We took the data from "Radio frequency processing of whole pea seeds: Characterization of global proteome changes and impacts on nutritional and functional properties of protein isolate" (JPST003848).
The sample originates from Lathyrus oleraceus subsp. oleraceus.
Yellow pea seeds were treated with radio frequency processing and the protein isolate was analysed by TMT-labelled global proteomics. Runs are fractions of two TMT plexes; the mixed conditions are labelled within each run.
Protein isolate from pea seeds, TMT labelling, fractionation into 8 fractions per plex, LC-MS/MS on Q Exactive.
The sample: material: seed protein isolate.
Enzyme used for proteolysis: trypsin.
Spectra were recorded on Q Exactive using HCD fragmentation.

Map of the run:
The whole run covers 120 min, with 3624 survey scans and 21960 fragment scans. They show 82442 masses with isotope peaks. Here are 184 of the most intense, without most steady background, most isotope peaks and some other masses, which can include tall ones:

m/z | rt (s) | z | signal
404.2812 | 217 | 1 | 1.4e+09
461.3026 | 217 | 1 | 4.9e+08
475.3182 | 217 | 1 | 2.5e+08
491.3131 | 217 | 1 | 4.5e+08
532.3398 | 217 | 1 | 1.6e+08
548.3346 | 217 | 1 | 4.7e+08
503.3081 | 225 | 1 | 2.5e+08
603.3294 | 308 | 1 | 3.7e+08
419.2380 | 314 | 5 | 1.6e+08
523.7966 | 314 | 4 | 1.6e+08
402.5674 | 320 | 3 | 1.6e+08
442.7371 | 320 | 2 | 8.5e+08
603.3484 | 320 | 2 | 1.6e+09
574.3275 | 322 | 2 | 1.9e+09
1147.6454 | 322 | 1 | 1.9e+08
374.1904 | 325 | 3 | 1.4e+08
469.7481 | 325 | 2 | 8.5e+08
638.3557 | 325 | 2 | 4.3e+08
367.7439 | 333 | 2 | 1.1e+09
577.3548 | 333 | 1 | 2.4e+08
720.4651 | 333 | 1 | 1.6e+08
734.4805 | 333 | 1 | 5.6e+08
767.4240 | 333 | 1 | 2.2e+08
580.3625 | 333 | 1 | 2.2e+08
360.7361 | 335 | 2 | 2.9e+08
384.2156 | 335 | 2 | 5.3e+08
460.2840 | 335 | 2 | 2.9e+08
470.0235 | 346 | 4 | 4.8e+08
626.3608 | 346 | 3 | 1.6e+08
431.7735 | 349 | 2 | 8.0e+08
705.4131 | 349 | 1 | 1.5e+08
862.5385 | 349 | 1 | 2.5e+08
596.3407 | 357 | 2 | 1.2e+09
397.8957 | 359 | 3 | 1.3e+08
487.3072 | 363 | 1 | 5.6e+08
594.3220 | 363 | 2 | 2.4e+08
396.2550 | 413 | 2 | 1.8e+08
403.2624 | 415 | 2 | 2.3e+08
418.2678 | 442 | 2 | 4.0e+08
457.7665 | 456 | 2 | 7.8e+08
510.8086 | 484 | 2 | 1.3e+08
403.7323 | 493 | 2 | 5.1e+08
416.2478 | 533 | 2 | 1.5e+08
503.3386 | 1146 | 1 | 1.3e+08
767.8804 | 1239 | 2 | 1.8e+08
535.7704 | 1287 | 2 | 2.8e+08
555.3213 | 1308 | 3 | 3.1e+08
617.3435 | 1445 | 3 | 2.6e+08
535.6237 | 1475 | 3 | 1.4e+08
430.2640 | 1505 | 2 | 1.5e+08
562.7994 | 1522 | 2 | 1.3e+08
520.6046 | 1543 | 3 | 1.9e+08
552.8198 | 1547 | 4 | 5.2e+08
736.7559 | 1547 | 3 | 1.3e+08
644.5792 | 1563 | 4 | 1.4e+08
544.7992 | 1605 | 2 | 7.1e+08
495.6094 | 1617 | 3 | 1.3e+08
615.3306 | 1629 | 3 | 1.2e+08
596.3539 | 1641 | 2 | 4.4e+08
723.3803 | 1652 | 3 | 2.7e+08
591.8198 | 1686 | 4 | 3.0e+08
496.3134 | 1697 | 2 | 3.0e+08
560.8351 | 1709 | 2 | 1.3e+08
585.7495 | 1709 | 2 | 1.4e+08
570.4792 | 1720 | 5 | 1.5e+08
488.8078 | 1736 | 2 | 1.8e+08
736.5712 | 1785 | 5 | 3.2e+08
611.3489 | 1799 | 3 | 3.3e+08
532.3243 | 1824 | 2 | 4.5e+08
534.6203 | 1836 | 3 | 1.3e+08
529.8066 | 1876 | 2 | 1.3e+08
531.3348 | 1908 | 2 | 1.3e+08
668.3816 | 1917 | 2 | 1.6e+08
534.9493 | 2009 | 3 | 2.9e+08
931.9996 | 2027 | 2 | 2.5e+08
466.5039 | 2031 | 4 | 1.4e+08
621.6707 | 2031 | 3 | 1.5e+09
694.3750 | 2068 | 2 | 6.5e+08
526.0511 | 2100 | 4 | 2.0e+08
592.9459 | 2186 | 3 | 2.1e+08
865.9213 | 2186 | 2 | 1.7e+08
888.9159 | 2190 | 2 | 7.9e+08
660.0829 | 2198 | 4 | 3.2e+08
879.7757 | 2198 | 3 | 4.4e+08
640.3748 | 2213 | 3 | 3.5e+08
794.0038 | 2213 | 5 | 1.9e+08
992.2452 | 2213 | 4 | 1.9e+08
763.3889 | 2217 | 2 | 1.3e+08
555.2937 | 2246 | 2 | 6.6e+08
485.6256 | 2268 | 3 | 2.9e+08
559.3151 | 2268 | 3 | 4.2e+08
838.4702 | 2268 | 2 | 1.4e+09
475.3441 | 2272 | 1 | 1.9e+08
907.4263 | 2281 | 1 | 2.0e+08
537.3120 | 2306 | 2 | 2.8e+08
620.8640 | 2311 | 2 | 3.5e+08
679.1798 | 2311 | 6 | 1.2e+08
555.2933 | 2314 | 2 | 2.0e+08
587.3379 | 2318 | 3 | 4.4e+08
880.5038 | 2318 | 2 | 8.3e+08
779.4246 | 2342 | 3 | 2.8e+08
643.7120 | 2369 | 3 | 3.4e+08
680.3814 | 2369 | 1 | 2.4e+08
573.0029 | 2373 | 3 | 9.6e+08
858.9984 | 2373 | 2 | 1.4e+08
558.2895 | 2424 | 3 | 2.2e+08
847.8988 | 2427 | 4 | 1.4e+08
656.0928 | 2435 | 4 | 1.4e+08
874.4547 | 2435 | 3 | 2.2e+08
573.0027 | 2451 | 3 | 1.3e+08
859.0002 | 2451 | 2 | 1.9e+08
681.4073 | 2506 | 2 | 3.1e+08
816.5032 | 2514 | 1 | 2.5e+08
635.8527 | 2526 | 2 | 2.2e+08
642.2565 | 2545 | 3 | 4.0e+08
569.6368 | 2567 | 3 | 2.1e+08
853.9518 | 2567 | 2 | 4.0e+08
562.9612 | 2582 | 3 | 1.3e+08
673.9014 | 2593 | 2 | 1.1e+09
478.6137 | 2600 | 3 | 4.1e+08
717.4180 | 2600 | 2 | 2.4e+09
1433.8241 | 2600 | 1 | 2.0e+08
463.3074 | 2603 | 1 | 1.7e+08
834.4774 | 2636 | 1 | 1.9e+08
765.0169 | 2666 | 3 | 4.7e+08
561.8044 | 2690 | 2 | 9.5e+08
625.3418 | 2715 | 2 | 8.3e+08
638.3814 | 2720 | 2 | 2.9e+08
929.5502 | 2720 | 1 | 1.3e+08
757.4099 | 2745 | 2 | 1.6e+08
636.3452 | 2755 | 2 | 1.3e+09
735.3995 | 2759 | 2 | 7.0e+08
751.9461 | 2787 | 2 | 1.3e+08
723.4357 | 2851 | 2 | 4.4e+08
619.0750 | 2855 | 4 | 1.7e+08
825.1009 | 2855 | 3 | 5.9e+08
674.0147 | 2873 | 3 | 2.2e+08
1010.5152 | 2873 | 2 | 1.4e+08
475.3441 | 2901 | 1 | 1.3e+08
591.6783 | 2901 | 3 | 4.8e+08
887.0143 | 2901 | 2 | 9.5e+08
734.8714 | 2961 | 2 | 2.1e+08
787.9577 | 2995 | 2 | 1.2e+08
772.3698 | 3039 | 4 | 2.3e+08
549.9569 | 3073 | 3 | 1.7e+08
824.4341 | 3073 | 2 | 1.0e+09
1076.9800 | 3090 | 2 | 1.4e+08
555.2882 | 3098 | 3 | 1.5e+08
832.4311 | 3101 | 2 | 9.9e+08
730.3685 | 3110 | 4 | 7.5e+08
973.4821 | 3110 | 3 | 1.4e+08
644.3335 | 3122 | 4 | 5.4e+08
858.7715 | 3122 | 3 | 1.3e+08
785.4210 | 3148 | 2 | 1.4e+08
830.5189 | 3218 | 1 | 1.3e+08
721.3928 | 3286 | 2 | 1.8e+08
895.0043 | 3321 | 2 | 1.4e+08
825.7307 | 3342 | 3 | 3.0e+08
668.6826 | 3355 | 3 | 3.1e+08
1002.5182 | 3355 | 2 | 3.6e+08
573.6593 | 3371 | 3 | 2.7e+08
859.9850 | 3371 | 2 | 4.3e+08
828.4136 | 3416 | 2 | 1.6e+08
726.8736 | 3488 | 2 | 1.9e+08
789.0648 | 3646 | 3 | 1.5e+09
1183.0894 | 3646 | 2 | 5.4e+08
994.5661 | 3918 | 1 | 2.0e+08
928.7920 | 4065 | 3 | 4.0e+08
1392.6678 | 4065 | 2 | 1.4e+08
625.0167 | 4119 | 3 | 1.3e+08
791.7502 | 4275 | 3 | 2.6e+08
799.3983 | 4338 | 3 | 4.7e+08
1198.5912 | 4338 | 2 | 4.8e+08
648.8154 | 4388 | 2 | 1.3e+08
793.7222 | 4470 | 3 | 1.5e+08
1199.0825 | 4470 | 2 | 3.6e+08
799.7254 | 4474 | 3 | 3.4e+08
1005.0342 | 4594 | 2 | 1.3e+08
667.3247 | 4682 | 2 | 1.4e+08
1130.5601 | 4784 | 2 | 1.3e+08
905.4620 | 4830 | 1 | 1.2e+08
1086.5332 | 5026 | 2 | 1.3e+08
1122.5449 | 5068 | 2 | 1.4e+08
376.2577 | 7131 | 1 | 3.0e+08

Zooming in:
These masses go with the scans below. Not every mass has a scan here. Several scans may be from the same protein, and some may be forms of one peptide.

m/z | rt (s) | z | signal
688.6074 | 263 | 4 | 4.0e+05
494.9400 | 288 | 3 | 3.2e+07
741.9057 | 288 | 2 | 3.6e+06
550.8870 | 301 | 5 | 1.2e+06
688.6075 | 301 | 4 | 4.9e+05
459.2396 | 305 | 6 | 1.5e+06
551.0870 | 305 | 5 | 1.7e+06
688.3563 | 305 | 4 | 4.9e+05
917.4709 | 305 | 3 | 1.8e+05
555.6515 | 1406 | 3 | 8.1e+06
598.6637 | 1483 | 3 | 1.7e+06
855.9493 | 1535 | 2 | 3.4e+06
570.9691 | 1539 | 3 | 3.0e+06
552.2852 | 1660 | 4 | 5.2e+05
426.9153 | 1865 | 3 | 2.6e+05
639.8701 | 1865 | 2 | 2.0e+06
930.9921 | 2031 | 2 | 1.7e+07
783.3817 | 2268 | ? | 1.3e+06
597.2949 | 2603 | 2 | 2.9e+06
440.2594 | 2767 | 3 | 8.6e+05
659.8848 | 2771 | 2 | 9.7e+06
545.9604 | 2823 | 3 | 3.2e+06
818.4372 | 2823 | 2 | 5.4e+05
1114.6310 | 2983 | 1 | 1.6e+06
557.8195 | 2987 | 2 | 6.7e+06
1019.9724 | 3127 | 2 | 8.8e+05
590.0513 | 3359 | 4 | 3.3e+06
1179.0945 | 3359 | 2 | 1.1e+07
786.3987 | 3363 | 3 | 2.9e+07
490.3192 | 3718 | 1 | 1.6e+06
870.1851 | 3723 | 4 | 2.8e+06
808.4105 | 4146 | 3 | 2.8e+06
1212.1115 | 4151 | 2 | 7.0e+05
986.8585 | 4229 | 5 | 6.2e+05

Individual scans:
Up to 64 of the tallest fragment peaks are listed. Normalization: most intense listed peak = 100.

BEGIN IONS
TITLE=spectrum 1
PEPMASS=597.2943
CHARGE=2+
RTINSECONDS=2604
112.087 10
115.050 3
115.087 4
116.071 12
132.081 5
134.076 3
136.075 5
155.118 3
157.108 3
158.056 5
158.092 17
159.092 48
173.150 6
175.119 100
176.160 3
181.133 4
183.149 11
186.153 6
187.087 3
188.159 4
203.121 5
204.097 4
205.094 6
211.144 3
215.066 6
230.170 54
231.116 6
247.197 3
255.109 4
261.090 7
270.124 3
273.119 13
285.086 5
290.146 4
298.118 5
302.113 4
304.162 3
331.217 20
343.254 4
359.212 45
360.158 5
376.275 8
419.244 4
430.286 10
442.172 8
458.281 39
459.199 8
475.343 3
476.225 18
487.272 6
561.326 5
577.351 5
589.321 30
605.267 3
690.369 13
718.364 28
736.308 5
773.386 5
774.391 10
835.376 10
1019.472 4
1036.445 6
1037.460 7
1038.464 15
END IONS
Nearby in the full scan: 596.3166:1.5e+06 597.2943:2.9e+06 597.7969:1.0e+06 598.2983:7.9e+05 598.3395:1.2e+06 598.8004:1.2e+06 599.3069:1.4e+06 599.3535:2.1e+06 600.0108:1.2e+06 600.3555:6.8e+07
Leading candidate: [+229.1629]-EVMEWDR (very high, 99%)
Assigned peaks:
175.12,y1
290.15,y2
476.23,y3
605.27,y4
736.31,y5
835.38,y6
359.21,b1
458.28,b2
589.32,b3
718.36,b4
1019.47,b6
157.11,y1-H2O
158.09,y1-NH3
273.12,y2-NH3
459.20,y3-NH3
331.22,a1
430.29,a2
561.33,a3
690.37,a4
203.12,internal-VM-CO
231.12,internal-VM
261.09,internal-ME
302.11,internal-WD
360.16,internal-VME
112.09,immonium R-NH3
159.09,immonium W
230.17,tag ion

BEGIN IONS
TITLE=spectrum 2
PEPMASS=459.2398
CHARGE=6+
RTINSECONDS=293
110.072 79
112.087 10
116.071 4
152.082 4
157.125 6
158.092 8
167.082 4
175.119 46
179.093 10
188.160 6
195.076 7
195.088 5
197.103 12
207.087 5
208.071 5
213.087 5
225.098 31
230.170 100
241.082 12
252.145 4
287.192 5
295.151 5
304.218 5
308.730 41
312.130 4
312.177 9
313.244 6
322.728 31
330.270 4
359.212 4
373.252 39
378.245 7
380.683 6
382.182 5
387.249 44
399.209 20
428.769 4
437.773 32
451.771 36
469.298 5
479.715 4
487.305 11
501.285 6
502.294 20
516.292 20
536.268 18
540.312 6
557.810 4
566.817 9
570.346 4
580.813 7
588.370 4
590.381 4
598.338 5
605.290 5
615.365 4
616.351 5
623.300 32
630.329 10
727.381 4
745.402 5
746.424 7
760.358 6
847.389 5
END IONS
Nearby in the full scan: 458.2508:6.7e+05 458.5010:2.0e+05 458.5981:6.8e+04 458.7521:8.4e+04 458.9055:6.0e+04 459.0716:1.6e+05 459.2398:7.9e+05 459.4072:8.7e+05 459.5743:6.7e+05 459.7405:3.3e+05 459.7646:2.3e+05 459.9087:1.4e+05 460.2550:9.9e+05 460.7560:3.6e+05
Leading candidate: [+229.1629]-GK[+229.1629]EEEEEK[+229.1629]EQSHSHSHR (very high, 99%)
Assigned peaks:
175.12,y1
312.18,y2
399.21,y3
536.27,y4
623.30,y5
760.36,y6
380.68,y6++
847.39,y7
287.19,b1
322.73,b2++
387.25,b3++
451.77,b4++
516.29,b5++
580.81,b6++
158.09,y1-NH3
295.15,y2-NH3
382.18,y3-NH3
605.29,y5-H2O
479.72,y8-NH3++
378.25,b3-H2O++
197.10,internal-SH-CO
207.09,internal-SH-H2O
225.10,internal-SH
312.13,internal-SHS
469.30,internal-K[+229.1629]E-H2O
487.31,internal-K[+229.1629]E
598.34,internal-K[+229.1629]EE-H2O
615.37,internal-K[+229.1629]EQ
616.35,internal-K[+229.1629]EE
110.07,immonium H
112.09,immonium R-NH3
230.17,tag ion

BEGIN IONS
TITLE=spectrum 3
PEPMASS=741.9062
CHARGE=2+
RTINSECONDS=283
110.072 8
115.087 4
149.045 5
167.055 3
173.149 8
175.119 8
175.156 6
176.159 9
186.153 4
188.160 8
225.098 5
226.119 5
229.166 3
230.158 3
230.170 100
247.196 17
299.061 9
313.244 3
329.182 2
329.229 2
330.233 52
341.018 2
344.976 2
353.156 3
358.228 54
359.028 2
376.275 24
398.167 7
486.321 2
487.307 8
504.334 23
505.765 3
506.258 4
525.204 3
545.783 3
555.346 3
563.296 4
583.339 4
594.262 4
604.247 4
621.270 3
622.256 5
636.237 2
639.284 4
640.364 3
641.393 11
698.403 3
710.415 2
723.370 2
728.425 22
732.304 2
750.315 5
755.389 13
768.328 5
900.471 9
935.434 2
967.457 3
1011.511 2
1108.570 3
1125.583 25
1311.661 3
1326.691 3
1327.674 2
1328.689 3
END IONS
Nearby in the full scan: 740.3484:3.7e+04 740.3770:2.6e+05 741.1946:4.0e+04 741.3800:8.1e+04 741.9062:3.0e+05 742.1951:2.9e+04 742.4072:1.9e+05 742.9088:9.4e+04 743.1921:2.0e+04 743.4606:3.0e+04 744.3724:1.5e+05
Leading candidate: [+229.1629]-QPQGDSHQK[+229.1629] (very high, 99%)
Assigned peaks:
376.28,y1
504.33,y2
641.39,y3
728.43,y4
900.47,y6
1125.58,y8
563.30,y8++
358.23,b1
583.34,b3
640.36,b4
755.39,b5
486.32,y2-H2O
487.31,y2-NH3
710.42,y4-H2O
1011.51,y7-NH3
505.77,y7-H2O++
506.26,y7-NH3++
330.23,a1
555.35,a3
225.10,internal-SH
226.12,internal-PQ
353.16,internal-SHQ
398.17,internal-PQGD
622.26,internal-PQGDSH
110.07,immonium H
230.17,tag ion

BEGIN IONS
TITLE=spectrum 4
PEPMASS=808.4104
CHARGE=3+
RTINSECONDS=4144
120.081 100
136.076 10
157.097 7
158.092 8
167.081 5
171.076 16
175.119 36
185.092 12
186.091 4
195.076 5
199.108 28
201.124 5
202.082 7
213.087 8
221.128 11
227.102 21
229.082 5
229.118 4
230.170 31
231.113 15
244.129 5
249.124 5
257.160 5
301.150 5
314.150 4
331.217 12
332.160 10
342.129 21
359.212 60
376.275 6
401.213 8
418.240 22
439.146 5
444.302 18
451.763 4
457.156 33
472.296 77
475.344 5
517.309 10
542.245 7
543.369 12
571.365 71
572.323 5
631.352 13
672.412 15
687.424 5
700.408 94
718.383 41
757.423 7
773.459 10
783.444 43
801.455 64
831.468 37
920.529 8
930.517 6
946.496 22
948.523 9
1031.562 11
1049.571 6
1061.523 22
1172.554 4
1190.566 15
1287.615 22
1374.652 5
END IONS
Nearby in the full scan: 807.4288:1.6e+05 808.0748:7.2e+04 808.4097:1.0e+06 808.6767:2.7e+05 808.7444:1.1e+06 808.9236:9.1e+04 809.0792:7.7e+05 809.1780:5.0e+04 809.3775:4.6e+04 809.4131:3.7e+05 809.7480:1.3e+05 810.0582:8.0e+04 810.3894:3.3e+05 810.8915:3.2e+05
Leading candidate: [+229.1629]-EIVETFTSPEDDLSNVSGVR (very high, 99%)
Assigned peaks:
175.12,y1
418.24,y4
517.31,y5
631.35,y6
718.38,y7
831.47,y8
946.50,y9
1061.52,y10
1190.57,y11
1287.62,y12
1374.65,y13
359.21,b1
472.30,b2
571.37,b3
700.41,b4
801.46,b5
948.52,b6
1049.57,b7
158.09,y1-NH3
257.16,y2-NH3
401.21,y4-NH3
1172.55,y11-H2O
783.44,b5-H2O
930.52,b6-H2O
1031.56,b7-H2O
331.22,a1
444.30,a2
543.37,a3
672.41,a4
773.46,a5
920.53,a6
157.10,internal-GV
167.08,internal-SP-H2O
185.09,internal-SP
199.11,internal-PE-CO
201.12,internal-LS
202.08,internal-SN
221.13,internal-TF-CO
227.10,internal-PE
229.12,internal-VE
231.11,internal-TF-H2O
244.13,internal-VSG
249.12,internal-TF
301.15,internal-SNV
342.13,internal-PED
457.16,internal-PEDD
120.08,immonium F
230.17,tag ion

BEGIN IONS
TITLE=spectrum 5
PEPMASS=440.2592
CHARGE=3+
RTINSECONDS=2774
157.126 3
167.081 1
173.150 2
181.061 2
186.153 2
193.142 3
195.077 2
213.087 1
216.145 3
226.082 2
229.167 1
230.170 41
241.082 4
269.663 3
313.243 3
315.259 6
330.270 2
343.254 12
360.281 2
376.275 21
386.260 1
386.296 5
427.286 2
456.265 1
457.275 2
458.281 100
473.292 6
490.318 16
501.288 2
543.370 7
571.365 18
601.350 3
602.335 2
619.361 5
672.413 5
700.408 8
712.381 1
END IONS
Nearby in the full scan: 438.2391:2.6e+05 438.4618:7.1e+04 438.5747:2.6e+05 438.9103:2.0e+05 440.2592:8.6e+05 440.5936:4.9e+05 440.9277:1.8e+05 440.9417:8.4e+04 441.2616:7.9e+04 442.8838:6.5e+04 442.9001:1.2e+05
Leading candidate: [+229.1629]-LDLEENK[+229.1629] (very high, 99%)
Assigned peaks:
376.28,y1
490.32,y2
619.36,y3
343.25,b1
458.28,b2
571.37,b3
700.41,b4
473.29,y2-NH3
601.35,y3-H2O
602.34,y3-NH3
315.26,a1
543.37,a3
672.41,a4
230.17,tag ion

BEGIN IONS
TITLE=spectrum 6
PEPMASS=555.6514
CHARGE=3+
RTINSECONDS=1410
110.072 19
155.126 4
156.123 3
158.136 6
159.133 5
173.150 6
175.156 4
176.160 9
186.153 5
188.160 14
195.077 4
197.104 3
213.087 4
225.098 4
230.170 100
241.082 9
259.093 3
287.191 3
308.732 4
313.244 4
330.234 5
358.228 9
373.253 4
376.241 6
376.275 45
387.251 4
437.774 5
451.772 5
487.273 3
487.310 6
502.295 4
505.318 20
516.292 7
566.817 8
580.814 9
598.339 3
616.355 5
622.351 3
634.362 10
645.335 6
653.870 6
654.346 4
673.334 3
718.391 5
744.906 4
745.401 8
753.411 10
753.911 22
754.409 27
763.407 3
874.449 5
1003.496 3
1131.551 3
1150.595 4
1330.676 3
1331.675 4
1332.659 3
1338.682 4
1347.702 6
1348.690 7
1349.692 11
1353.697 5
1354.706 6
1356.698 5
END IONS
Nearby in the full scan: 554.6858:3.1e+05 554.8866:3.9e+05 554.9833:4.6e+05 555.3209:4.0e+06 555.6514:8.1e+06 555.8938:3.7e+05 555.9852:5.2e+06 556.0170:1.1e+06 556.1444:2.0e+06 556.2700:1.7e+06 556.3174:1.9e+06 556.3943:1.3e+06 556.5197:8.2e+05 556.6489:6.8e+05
Relative to scan 2, the neutral mass is about 1085.46 Da lighter. Shared peaks include that scan's b1, b3++, b4++, b5++ and b6++.
Leading candidate: [+229.1629]-GK[+229.1629]EEEEEK[+229.1629] (high, 90%)
Assigned peaks:
376.28,y1
505.32,y2
634.36,y3
763.41,y4
287.19,b1
387.25,b3++
451.77,b4++
516.29,b5++
580.81,b6++
645.34,b7++
487.31,y2-H2O
616.36,y3-H2O
745.40,y4-H2O
230.17,tag ion

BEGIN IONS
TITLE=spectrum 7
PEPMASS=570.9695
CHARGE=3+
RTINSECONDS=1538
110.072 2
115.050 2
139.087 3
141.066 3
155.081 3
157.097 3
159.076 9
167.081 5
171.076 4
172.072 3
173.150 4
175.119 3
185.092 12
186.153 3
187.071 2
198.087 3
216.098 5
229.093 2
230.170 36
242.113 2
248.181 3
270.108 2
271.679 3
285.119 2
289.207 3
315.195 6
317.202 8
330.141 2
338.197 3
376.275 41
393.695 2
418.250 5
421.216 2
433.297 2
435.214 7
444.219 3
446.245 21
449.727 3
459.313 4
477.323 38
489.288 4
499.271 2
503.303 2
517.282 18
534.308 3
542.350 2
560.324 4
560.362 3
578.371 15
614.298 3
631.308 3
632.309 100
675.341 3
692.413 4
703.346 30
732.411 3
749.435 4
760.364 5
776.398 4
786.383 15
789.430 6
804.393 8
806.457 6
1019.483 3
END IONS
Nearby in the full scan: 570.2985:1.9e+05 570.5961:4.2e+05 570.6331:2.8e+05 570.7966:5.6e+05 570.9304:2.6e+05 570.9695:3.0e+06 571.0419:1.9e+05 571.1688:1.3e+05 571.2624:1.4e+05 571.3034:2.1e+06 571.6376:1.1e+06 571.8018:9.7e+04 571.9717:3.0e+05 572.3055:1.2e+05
Leading candidate: [+229.1629]-SEADATTGGNTTK[+229.1629] (very high, 99%)
Assigned peaks:
376.28,y1
477.32,y2
578.37,y3
692.41,y4
749.44,y5
806.46,y6
317.20,b1
446.25,b2
517.28,b3
632.31,b4
703.35,b5
804.39,b6
1019.48,b9
459.31,y2-H2O
560.36,y3-H2O
338.20,y4-NH3++
732.41,y5-NH3
789.43,y6-NH3
499.27,b3-H2O
614.30,b4-H2O
786.38,b6-H2O
289.21,a1
418.25,a2
489.29,a3
776.40,a6
115.05,internal-GG
141.07,internal-TG-H2O
159.08,internal-TG
172.07,internal-GN
187.07,internal-AD
198.09,internal-NT-H2O
216.10,internal-NT
229.09,internal-GGN
330.14,internal-TGGN
230.17,tag ion

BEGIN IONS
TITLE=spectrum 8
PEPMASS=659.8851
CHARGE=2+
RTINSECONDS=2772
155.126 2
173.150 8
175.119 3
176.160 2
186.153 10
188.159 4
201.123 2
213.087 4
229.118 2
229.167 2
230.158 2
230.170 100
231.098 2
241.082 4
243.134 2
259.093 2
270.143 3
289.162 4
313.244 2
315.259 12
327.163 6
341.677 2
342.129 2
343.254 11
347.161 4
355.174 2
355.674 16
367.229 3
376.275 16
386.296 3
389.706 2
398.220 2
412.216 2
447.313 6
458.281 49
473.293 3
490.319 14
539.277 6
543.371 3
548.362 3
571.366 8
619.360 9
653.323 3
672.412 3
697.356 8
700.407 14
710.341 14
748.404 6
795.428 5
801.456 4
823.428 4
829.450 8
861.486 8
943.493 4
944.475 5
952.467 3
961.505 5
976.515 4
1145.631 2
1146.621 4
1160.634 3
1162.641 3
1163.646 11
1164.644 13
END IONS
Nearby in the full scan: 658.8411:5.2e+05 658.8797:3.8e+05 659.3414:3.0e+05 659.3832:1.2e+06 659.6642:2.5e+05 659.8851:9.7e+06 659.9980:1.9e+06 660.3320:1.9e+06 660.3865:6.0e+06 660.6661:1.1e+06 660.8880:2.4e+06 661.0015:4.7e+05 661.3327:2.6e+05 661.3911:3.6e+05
Same neutral mass as scan 5, at another charge and at about the same time. Recurring here: that scan's b1, b2, b3, b4, y1, y2 and y3.
Leading candidate: [+229.1629]-LDLEENK[+229.1629] (very high, 99%)
Assigned peaks:
376.28,y1
490.32,y2
619.36,y3
748.40,y4
861.49,y5
976.52,y6
343.25,b1
458.28,b2
571.37,b3
700.41,b4
829.45,b5
943.49,b6
473.29,y2-NH3
315.26,a1
543.37,a3
672.41,a4
801.46,a5
230.17,tag ion

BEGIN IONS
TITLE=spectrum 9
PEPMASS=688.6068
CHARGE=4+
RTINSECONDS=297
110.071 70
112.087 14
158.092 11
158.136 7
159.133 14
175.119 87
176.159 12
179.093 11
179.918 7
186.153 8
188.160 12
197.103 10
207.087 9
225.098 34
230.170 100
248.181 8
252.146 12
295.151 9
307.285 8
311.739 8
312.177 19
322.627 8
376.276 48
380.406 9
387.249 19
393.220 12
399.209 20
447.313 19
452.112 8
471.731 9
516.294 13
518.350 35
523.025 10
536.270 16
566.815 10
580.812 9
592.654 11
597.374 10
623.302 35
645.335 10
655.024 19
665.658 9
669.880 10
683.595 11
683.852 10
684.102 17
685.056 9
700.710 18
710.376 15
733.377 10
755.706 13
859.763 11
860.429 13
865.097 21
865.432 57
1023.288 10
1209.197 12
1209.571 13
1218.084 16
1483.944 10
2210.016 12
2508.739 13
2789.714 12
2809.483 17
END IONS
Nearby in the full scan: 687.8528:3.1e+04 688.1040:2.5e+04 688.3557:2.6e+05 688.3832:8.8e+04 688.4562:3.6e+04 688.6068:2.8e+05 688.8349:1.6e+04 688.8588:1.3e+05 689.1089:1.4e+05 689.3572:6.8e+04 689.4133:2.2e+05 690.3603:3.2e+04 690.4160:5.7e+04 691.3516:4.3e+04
Leading candidate: [+229.1629]-GK[+229.1629]EEEEEK[+229.1629]EQSHSHSHR isolated at M+1 (very high, 98%)
Assigned peaks:
175.12,y1
312.18,y2
399.21,y3
536.27,y4
623.30,y5
860.43,y12++
387.25,b3++
516.29,b5++
580.81,b6++
645.34,b7++
592.65,b9+++
158.09,y1-NH3
295.15,y2-NH3
683.85,prec-H2O++++
684.10,prec-NH3++++
110.07,immonium H
112.09,immonium R-NH3
230.17,tag ion

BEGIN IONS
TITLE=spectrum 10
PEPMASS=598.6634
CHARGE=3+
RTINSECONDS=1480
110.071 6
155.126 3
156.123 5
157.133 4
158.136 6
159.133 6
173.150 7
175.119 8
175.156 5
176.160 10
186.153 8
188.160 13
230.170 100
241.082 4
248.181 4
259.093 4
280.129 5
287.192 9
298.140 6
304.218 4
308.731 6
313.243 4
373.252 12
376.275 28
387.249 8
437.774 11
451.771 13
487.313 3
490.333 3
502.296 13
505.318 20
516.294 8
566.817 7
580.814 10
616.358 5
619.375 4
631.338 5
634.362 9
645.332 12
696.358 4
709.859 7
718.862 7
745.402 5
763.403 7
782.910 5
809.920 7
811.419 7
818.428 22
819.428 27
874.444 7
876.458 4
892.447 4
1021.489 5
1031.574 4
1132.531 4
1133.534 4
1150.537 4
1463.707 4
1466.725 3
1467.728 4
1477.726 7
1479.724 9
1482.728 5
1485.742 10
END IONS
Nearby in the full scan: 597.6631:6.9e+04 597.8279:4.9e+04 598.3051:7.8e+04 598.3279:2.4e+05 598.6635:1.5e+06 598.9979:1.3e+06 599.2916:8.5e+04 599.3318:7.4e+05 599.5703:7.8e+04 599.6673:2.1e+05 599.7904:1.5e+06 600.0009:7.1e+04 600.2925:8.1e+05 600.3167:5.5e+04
Leading candidate: [+229.1629]-GK[+229.1629]EEEEEEK[+229.1629] (very high, 99%)
Assigned peaks:
376.28,y1
505.32,y2
634.36,y3
763.40,y4
892.45,y5
1021.49,y6
1150.54,y7
287.19,b1
387.25,b3++
451.77,b4++
1031.57,b5
516.29,b5++
580.81,b6++
645.33,b7++
709.86,b8++
487.31,y2-H2O
874.44,y5-H2O
1132.53,y7-H2O
230.17,tag ion
1133.53,y7-H2O M+1

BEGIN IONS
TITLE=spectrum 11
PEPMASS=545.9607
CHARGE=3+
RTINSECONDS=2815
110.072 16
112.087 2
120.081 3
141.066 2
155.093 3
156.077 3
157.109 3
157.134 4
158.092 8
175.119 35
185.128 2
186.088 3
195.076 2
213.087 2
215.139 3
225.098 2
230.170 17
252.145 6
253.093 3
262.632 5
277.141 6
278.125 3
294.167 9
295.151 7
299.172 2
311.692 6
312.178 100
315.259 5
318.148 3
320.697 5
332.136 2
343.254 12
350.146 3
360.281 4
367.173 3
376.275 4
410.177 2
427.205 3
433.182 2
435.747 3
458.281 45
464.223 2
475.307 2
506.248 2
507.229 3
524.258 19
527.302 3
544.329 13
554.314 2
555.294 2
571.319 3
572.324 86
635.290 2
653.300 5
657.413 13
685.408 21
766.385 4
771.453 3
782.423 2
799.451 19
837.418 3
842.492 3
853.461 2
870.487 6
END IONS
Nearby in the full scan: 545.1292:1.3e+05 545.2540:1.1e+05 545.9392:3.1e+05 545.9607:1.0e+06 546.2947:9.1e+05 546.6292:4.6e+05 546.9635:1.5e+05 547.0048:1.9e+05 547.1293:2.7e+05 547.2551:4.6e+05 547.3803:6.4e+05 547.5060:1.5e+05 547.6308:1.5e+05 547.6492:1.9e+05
Leading candidate: [+229.1629]-LDNINALEPDHR (very high, 99%)
Assigned peaks:
175.12,y1
312.18,y2
427.21,y3
524.26,y4
262.63,y4++
653.30,y5
766.39,y6
837.42,y7
343.25,b1
458.28,b2
572.32,b3
685.41,b4
799.45,b5
870.49,b6
157.11,y1-H2O
158.09,y1-NH3
294.17,y2-H2O
295.15,y2-NH3
410.18,y3-NH3
506.25,y4-H2O
507.23,y4-NH3
635.29,y5-H2O
318.15,y5-H2O++
554.31,b3-H2O
555.29,b3-NH3
782.42,b5-NH3
853.46,b6-NH3
315.26,a1
544.33,a3
657.41,a4
771.45,a5
842.49,a6
157.13,internal-AL-CO
185.13,internal-AL
186.09,internal-NA
213.09,internal-PD
225.10,internal-DH-CO
253.09,internal-DH
299.17,internal-INA
350.15,internal-PDH
110.07,immonium H
112.09,immonium R-NH3
230.17,tag ion

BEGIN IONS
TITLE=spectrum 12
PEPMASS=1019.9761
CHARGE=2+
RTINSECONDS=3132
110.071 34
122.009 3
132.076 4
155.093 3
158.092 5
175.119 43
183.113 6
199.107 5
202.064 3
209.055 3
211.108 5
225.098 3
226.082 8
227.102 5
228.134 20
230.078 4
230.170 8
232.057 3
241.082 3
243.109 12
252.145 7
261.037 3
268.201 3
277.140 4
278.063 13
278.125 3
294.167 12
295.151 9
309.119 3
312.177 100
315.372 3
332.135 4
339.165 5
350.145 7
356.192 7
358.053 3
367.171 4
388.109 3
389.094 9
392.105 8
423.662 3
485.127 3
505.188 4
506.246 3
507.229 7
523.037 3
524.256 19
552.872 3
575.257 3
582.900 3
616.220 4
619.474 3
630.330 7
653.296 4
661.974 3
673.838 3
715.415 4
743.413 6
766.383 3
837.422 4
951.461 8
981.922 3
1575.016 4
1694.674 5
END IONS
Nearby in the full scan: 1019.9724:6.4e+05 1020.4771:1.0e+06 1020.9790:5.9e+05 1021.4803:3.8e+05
Compared with scan 11, this peptide measures about 403.08 Da heavier. Shared peaks include scan 11's y1, y2, y4, y5, y6 and y7.
Leading candidate: LNQC[+45.9877]QLDNINALEPDHR (high, 90%)
Assigned peaks:
175.12,y1
312.18,y2
524.26,y4
653.30,y5
766.38,y6
837.42,y7
951.46,y8
228.13,b2
356.19,b3
505.19,b4
158.09,y1-NH3
294.17,y2-H2O
295.15,y2-NH3
506.25,y4-H2O
507.23,y4-NH3
211.11,b2-NH3
339.17,b3-NH3
616.22,b5-NH3
199.11,internal-EP-CO
227.10,internal-EP
230.08,internal-DN
243.11,internal-NQ
278.06,internal-QC[+45.9877]
350.15,internal-PDH
392.11,internal-NQC[+45.9877]
110.07,immonium H

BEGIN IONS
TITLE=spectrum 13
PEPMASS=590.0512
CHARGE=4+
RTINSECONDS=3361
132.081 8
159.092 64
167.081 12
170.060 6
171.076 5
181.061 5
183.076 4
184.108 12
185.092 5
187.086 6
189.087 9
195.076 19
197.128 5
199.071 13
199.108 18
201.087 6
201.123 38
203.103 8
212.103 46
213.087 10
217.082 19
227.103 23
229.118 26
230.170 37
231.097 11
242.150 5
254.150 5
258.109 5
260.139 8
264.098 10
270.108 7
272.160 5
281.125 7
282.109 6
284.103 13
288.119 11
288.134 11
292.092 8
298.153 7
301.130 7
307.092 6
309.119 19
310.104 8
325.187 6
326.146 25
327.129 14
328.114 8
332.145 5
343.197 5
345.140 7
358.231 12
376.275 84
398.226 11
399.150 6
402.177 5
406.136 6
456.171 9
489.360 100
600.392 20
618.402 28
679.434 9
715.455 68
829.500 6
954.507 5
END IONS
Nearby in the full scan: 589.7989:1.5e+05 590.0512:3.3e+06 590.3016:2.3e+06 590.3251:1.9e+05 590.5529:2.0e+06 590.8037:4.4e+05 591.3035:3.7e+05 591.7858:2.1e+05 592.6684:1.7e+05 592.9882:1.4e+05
Leading candidate: VESEAGLTETWNPNNPELK[+229.1629] (high, 90%)
Assigned peaks:
376.28,y1
489.36,y2
618.40,y3
715.46,y4
358.23,y4++
829.50,y5
229.12,b2
600.39,y3-H2O
201.12,a2
183.08,internal-EA-H2O
184.11,internal-NP-CO
189.09,internal-ES-CO
199.07,internal-ES-H2O
199.11,internal-PE-CO
201.09,internal-EA
203.10,internal-TE-CO
212.10,internal-NP
213.09,internal-TE-H2O
217.08,internal-ES
227.10,internal-PE
231.10,internal-TE
242.15,internal-AGL
254.15,internal-GLT-H2O
258.11,internal-EAG
260.14,internal-TW-CO
270.11,internal-SEA-H2O
272.16,internal-GLT
288.12,internal-SEA
288.13,internal-TW
301.13,internal-WN
326.15,internal-NPN
332.15,internal-TET
343.20,internal-AGLT
345.14,internal-SEAG
402.18,internal-TWN
159.09,immonium W
230.17,tag ion

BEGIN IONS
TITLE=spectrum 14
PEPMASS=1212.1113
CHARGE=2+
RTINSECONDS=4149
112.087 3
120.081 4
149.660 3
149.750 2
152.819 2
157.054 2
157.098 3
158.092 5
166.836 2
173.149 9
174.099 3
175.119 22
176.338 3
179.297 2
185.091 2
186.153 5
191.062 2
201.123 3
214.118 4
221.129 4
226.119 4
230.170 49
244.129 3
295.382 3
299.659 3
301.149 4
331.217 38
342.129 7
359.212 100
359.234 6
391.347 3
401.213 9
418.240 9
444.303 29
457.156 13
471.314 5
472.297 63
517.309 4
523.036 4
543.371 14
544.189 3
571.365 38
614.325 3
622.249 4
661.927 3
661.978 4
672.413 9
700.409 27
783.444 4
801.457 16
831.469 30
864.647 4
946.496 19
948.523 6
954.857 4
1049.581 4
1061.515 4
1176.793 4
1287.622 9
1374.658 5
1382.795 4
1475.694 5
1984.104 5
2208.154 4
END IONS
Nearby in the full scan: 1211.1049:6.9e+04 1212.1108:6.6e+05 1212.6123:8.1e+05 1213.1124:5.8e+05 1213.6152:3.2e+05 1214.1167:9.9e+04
Same neutral mass as scan 4, in a different charge state and at about the same time. The peaks in common include scan 4's y1, y4, y5, y8, y9, y10, y12 and y13.
Leading candidate: [+229.1629]-EIVETFTSPEDDLSNVSGVR (very high, 99%)
Assigned peaks:
175.12,y1
418.24,y4
517.31,y5
831.47,y8
946.50,y9
1061.52,y10
1287.62,y12
1374.66,y13
1475.69,y14
359.21,b1
472.30,b2
571.37,b3
700.41,b4
801.46,b5
948.52,b6
1049.58,b7
158.09,y1-NH3
401.21,y4-NH3
614.33,y6-NH3
783.44,b5-H2O
331.22,a1
444.30,a2
543.37,a3
672.41,a4
157.10,internal-GV
185.09,internal-SP
201.12,internal-LS
214.12,internal-NV
226.12,internal-VSG-H2O
244.13,internal-VSG
301.15,internal-SNV
342.13,internal-PED
457.16,internal-PEDD
112.09,immonium R-NH3
120.08,immonium F
230.17,tag ion

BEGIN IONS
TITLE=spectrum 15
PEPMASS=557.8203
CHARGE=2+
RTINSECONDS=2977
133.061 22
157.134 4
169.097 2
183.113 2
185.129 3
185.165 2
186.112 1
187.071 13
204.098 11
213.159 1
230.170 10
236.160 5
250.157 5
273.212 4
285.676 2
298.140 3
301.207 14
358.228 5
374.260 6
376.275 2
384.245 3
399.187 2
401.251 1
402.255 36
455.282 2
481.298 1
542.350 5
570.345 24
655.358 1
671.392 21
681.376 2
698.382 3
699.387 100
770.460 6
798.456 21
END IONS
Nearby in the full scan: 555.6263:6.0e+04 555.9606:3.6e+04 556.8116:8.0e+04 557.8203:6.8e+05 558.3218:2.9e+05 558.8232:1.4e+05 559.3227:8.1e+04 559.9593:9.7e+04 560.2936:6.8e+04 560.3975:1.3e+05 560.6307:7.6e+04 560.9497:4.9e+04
Leading candidate: [+229.1629]-ATPAEVLAN (very high, 99%)
Assigned peaks:
133.06,y1
204.10,y2
301.21,b1
402.26,b2
570.35,b4
699.39,b5
798.46,b6
187.07,y2-NH3
384.25,b2-H2O
481.30,b3-H2O
681.38,b5-H2O
273.21,a1
374.26,a2
542.35,a4
671.39,a5
770.46,a6
157.13,internal-LA-CO
169.10,internal-PA
185.13,internal-LA
185.17,internal-VL-CO
213.16,internal-VL
298.14,internal-PAE
399.19,internal-TPAE
230.17,tag ion

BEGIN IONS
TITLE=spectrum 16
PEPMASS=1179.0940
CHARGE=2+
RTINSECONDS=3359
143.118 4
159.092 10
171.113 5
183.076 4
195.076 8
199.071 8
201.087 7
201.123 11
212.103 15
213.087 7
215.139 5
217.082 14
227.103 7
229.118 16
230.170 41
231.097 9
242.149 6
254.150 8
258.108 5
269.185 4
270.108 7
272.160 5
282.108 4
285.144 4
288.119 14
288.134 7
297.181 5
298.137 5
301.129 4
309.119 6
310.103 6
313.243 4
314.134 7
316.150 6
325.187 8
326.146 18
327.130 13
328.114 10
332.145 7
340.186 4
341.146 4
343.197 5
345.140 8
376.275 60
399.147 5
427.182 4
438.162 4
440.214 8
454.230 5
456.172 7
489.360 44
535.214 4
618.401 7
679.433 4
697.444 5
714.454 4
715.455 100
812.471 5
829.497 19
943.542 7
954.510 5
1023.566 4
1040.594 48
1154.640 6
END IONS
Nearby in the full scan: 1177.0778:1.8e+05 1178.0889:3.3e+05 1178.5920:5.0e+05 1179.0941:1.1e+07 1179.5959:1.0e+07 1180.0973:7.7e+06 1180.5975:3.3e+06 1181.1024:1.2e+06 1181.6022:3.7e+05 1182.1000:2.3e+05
Same neutral mass as scan 13, at another charge and at about the same time. The peaks in common include scan 13's b2, y1, y2, y3, y4 and y5.
Leading candidate: VESEAGLTETWNPNNPELK[+229.1629] (very high, 99%)
Assigned peaks:
376.28,y1
489.36,y2
618.40,y3
715.46,y4
829.50,y5
943.54,y6
1040.59,y7
1154.64,y8
229.12,b2
316.15,b3
697.44,y4-H2O
812.47,y5-NH3
1023.57,y7-NH3
298.14,b3-H2O
427.18,b4-H2O
201.12,a2
143.12,internal-GL-CO
171.11,internal-GL
183.08,internal-EA-H2O
199.07,internal-ES-H2O
201.09,internal-EA
212.10,internal-NP
213.09,internal-TE-H2O
215.14,internal-LT
217.08,internal-ES
227.10,internal-PE
231.10,internal-TE
242.15,internal-AGL
254.15,internal-GLT-H2O
258.11,internal-EAG
270.11,internal-SEA-H2O
272.16,internal-GLT
288.12,internal-SEA
288.13,internal-TW
301.13,internal-WN
314.13,internal-TET-H2O
326.15,internal-NPN
332.15,internal-TET
340.19,internal-PEL
341.15,internal-NPE
343.20,internal-AGLT
345.14,internal-SEAG
454.23,internal-NPEL
159.09,immonium W
230.17,tag ion

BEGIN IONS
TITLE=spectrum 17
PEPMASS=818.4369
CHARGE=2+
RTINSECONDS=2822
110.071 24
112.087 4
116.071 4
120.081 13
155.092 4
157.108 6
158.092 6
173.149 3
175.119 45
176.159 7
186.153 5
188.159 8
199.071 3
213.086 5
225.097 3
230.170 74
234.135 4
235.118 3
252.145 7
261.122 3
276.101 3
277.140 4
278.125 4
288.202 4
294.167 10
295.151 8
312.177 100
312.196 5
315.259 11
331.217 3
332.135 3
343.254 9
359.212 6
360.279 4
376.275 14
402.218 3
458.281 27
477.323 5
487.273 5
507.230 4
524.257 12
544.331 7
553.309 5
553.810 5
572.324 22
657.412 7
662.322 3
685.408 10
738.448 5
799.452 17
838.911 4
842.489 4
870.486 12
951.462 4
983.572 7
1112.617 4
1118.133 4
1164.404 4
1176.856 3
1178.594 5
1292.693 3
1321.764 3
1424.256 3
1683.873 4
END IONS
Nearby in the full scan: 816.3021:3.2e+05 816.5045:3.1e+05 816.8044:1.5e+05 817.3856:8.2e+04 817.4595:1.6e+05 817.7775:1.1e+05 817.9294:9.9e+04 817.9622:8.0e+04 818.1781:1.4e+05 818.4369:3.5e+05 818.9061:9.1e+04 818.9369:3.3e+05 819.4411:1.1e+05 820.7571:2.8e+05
Same neutral mass as scan 11, at another charge and at about the same time. The peaks in common include that scan's b2, b3, b4, b5, b6, y1, y2 and y4.
Leading candidate: [+229.1629]-LDNINALEPDHR (very high, 99%)
Assigned peaks:
175.12,y1
312.18,y2
524.26,y4
951.46,y8
1178.59,y10
343.25,b1
458.28,b2
572.32,b3
685.41,b4
799.45,b5
870.49,b6
983.57,b7
1112.62,b8
157.11,y1-H2O
158.09,y1-NH3
294.17,y2-H2O
295.15,y2-NH3
507.23,y4-NH3
315.26,a1
544.33,a3
657.41,a4
842.49,a6
213.09,internal-PD
110.07,immonium H
112.09,immonium R-NH3
230.17,tag ion

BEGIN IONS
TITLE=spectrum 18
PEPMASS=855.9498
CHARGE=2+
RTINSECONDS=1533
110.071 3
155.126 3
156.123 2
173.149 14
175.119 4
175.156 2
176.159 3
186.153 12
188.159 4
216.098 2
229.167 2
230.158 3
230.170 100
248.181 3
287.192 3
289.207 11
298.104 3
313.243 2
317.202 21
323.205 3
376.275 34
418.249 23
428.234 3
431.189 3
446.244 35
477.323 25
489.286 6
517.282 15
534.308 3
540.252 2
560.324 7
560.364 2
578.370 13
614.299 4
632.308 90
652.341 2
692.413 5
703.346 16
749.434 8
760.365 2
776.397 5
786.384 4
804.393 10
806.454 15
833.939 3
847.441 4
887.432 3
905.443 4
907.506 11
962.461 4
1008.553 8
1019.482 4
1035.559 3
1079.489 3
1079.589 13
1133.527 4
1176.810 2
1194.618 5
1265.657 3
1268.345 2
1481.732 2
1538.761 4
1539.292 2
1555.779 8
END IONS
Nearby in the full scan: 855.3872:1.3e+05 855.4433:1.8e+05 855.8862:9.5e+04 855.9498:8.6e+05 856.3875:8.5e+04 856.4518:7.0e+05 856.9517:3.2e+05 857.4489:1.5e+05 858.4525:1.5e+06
The same neutral mass as scan 7, at another charge and at about the same time. The peaks in common include scan 7's b6, b9, y1, y2, y3, y4, y5 and y6.
Leading candidate: [+229.1629]-SEADATTGGNTTK[+229.1629] (very high, 99%)
Assigned peaks:
376.28,y1
477.32,y2
578.37,y3
692.41,y4
749.43,y5
806.45,y6
907.51,y7
1008.55,y8
1079.59,y9
1194.62,y10
1265.66,y11
317.20,b1
446.24,b2
517.28,b3
632.31,b4
703.35,b5
804.39,b6
905.44,b7
962.46,b8
1019.48,b9
1133.53,b10
560.36,y3-H2O
428.23,b2-H2O
614.30,b4-H2O
786.38,b6-H2O
887.43,b7-H2O
289.21,a1
418.25,a2
489.29,a3
776.40,a6
847.44,prec-NH3++
216.10,internal-NT
230.17,tag ion

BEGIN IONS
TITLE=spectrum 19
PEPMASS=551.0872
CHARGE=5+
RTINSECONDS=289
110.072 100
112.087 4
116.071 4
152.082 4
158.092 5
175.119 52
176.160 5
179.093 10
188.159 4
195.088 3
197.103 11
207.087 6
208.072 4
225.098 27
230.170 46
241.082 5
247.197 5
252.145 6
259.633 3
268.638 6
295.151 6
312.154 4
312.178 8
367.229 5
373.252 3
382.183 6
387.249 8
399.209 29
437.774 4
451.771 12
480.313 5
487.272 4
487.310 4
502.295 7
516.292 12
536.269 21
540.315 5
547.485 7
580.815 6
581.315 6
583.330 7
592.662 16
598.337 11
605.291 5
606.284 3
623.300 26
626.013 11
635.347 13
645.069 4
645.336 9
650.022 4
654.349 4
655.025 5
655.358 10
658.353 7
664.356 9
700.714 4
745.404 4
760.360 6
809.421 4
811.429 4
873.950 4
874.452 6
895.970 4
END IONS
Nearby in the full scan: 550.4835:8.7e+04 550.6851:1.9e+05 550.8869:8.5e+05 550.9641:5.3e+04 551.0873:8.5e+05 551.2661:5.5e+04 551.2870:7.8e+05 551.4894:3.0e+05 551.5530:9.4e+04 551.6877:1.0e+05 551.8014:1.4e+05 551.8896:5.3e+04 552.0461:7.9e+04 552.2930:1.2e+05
Leading candidate: [+229.1629]-GK[+229.1629]EEEEEK[+229.1629]EQSHSHSHR isolated at M+1 (very high, 98%)
Assigned peaks:
175.12,y1
312.18,y2
399.21,y3
536.27,y4
268.64,y4++
623.30,y5
312.15,y5++
760.36,y6
387.25,b3++
451.77,b4++
516.29,b5++
580.82,b6++
645.34,b7++
592.66,b9+++
635.35,b10+++
664.36,b11+++
158.09,y1-NH3
295.15,y2-NH3
382.18,y3-NH3
259.63,y4-H2O++
605.29,y5-H2O
547.49,prec-NH3^5
197.10,internal-SH-CO
207.09,internal-SH-H2O
225.10,internal-SH
487.31,internal-K[+229.1629]E
110.07,immonium H
112.09,immonium R-NH3
230.17,tag ion
581.32,b6++ M+1

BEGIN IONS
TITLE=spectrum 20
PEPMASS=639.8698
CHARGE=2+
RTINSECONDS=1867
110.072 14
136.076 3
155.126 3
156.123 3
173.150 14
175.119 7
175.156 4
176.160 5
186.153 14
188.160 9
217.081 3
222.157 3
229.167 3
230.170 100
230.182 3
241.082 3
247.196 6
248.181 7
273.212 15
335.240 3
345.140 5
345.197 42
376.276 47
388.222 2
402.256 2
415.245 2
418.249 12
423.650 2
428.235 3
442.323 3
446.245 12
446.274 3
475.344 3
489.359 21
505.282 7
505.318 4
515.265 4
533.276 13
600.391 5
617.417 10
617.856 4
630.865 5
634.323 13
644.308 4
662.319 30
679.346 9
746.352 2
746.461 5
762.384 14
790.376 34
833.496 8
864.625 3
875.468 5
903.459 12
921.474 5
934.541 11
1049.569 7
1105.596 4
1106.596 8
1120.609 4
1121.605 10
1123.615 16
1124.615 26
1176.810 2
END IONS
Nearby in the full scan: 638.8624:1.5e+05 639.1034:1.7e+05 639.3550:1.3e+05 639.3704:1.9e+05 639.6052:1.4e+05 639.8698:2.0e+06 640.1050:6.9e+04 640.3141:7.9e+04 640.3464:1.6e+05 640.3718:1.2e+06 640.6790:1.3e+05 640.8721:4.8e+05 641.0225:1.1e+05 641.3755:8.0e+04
Leading candidate: [+229.1629]-DTSEQLK[+229.1629] (very high, 99%)
Assigned peaks:
376.28,y1
489.36,y2
617.42,y3
746.46,y4
833.50,y5
934.54,y6
345.20,b1
446.25,b2
533.28,b3
662.32,b4
790.38,b5
903.46,b6
600.39,y3-NH3
428.24,b2-H2O
515.27,b3-H2O
644.31,b4-H2O
418.25,a2
505.28,a3
634.32,a4
762.38,a5
875.47,a6
630.87,prec-H2O++
217.08,internal-SE
345.14,internal-SEQ
230.17,tag ion

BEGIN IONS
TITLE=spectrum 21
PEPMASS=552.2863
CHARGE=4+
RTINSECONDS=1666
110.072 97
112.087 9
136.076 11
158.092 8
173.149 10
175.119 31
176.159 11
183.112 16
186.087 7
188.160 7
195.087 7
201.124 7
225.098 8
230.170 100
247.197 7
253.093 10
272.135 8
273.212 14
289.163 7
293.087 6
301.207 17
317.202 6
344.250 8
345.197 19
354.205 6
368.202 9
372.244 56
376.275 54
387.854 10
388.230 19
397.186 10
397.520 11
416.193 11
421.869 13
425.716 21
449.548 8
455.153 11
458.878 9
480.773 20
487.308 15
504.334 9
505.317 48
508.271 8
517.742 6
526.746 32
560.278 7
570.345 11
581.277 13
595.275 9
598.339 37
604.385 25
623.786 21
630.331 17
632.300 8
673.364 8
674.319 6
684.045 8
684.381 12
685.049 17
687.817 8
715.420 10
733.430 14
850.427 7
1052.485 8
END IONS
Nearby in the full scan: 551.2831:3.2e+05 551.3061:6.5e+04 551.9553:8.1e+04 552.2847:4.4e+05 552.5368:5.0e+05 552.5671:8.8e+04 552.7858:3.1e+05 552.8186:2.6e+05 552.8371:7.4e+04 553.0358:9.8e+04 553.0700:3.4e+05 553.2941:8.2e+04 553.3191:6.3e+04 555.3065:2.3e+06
Leading candidate: [+229.1629]-AAPEHDSDHGQVEVEK[+229.1629] (very high, 99%)
Assigned peaks:
376.28,y1
505.32,y2
604.39,y3
733.43,y4
301.21,b1
372.24,b2
598.34,b4
368.20,b5++
850.43,b6
425.72,b6++
1052.49,b8
526.75,b8++
595.28,b9++
397.19,b9+++
623.79,b10++
416.19,b10+++
687.82,b11++
458.88,b11+++
487.31,y2-H2O
715.42,y4-H2O
517.74,b8-H2O++
273.21,a1
344.25,a2
570.35,a4
158.09,internal-GQ-CO
186.09,internal-GQ
195.09,internal-HG
225.10,internal-HD-CO
253.09,internal-HD
455.15,internal-HDSD
110.07,immonium H
230.17,tag ion
397.52,b9+++ M+1

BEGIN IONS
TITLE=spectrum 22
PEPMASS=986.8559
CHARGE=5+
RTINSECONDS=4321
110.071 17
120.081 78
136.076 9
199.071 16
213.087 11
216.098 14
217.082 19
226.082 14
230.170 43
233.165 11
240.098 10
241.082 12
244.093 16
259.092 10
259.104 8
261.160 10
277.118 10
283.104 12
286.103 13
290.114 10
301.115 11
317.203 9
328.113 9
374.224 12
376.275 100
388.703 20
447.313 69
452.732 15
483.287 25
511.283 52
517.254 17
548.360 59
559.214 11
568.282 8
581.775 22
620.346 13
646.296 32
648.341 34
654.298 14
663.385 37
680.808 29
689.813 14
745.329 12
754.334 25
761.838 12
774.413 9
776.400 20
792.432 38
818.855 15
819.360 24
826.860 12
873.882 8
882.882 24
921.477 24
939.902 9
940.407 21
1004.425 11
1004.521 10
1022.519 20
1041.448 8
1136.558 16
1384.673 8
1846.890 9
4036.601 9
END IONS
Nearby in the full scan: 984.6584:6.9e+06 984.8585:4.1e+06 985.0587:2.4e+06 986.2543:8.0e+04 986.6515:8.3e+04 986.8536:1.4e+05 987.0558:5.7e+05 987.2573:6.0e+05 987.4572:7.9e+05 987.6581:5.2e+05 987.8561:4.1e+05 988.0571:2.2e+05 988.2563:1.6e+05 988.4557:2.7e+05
Leading candidate: no confident match

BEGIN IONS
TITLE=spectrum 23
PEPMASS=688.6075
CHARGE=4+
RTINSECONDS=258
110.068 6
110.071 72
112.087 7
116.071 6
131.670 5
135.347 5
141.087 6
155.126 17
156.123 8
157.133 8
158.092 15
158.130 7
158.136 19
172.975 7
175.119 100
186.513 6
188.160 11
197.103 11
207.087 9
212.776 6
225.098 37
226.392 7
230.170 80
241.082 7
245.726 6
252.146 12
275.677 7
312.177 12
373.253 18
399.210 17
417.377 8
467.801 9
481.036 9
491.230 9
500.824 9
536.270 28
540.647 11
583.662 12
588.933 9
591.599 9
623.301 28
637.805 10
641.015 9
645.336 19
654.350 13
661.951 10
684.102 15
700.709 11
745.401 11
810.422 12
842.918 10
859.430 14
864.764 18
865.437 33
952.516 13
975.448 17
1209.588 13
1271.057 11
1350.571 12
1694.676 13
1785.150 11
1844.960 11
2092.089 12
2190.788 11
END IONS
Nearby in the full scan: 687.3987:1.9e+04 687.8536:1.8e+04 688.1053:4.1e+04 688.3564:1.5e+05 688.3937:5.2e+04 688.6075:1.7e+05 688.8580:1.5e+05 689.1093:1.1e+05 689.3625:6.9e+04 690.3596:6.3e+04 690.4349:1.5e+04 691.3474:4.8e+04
Leading candidate: [+229.1629]-GK[+229.1629]EEEEEK[+229.1629]EQSHSHSHR isolated at M+1 (very high, 99%)
Assigned peaks:
175.12,y1
312.18,y2
399.21,y3
536.27,y4
623.30,y5
975.45,y8
645.34,b7++
952.52,b10++
859.43,b16+++
158.09,y1-NH3
684.10,prec-NH3++++
110.07,immonium H
112.09,immonium R-NH3
230.17,tag ion

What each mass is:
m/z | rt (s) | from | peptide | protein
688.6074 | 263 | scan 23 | [+229.1629]-GK[+229.1629]EEEEEK[+229.1629]EQSHSHSHR isolated at M+1 | a variant or close relative of LEGJ
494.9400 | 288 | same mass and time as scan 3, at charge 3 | [+229.1629]-QPQGDSHQK[+229.1629] | a variant or close relative of LEGJ
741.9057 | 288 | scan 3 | [+229.1629]-QPQGDSHQK[+229.1629] | a variant or close relative of LEGJ
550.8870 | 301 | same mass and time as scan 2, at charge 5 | [+229.1629]-GK[+229.1629]EEEEEK[+229.1629]EQSHSHSHR | a variant or close relative of LEGJ
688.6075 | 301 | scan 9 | [+229.1629]-GK[+229.1629]EEEEEK[+229.1629]EQSHSHSHR isolated at M+1 | a variant or close relative of LEGJ
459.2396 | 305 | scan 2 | [+229.1629]-GK[+229.1629]EEEEEK[+229.1629]EQSHSHSHR | a variant or close relative of LEGJ
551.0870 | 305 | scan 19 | [+229.1629]-GK[+229.1629]EEEEEK[+229.1629]EQSHSHSHR isolated at M+1 | a variant or close relative of LEGJ
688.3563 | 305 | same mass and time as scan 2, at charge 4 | [+229.1629]-GK[+229.1629]EEEEEK[+229.1629]EQSHSHSHR | a variant or close relative of LEGJ
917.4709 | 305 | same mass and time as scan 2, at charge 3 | [+229.1629]-GK[+229.1629]EEEEEK[+229.1629]EQSHSHSHR | a variant or close relative of LEGJ
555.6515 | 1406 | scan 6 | [+229.1629]-GK[+229.1629]EEEEEK[+229.1629] | a variant or close relative of LEGJ
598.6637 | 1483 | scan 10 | [+229.1629]-GK[+229.1629]EEEEEEK[+229.1629] | a variant or close relative of LEGJ
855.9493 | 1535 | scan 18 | [+229.1629]-SEADATTGGNTTK[+229.1629] | Guanine nucleotide-binding protein subunit beta (A0A9D4VEV3)
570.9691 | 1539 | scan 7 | [+229.1629]-SEADATTGGNTTK[+229.1629] | Guanine nucleotide-binding protein subunit beta (A0A9D4VEV3)
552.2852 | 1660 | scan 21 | [+229.1629]-AAPEHDSDHGQVEVEK[+229.1629] | Protein FATTY ACID EXPORT 3, chloroplastic (A0A9D4XY60)
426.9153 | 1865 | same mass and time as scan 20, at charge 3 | [+229.1629]-DTSEQLK[+229.1629] | Protein FATTY ACID EXPORT 3, chloroplastic (A0A9D4XY60)
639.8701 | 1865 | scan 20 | [+229.1629]-DTSEQLK[+229.1629] | Protein FATTY ACID EXPORT 3, chloroplastic (A0A9D4XY60)
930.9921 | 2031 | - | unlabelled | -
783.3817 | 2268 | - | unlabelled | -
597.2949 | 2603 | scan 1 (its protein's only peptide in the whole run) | [+229.1629]-EVMEWDR | Fe2OG dioxygenase domain-containing protein (A0A9D4W1Y6) (rests on one peptide)
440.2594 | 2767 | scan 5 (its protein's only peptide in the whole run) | [+229.1629]-LDLEENK[+229.1629] | 40S ribosomal protein S4 (A0A9D5BD25) (rests on one peptide)
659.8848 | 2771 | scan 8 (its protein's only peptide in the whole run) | [+229.1629]-LDLEENK[+229.1629] | 40S ribosomal protein S4 (A0A9D5BD25) (rests on one peptide)
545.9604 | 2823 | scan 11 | [+229.1629]-LDNINALEPDHR | a variant or close relative of LEGJ
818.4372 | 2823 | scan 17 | [+229.1629]-LDNINALEPDHR | a variant or close relative of LEGJ
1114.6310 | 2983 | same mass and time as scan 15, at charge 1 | [+229.1629]-ATPAEVLAN | a variant or close relative of LEGJ
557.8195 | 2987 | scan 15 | [+229.1629]-ATPAEVLAN | a variant or close relative of LEGJ
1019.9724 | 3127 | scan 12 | LNQC[+45.9877]QLDNINALEPDHR | a variant or close relative of LEGJ
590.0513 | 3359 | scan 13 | VESEAGLTETWNPNNPELK[+229.1629] | a variant or close relative of LEGJ
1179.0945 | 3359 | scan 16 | VESEAGLTETWNPNNPELK[+229.1629] | a variant or close relative of LEGJ
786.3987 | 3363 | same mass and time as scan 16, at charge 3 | VESEAGLTETWNPNNPELK[+229.1629] | a variant or close relative of LEGJ
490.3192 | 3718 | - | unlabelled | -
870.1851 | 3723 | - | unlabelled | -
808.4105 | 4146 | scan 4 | [+229.1629]-EIVETFTSPEDDLSNVSGVR | Protein FATTY ACID EXPORT 3, chloroplastic (A0A9D4XY60)
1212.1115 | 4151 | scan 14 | [+229.1629]-EIVETFTSPEDDLSNVSGVR | Protein FATTY ACID EXPORT 3, chloroplastic (A0A9D4XY60)
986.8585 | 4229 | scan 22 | unlabelled | -

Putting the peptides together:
- Scans 2, 3, 6, 9, 10, 11, 12, 13, 15, 16, 17, 19 and 23: 8 peptides of Legumin J (LEGJ, P05692) or of its close relatives.
- Scans 4, 14, 20 and 21: 3 peptides of Protein FATTY ACID EXPORT 3, chloroplastic (KIW84_033921, A0A9D4XY60). These scans cover residues 57-72, 126-132 and 169-188 of its 307 residues.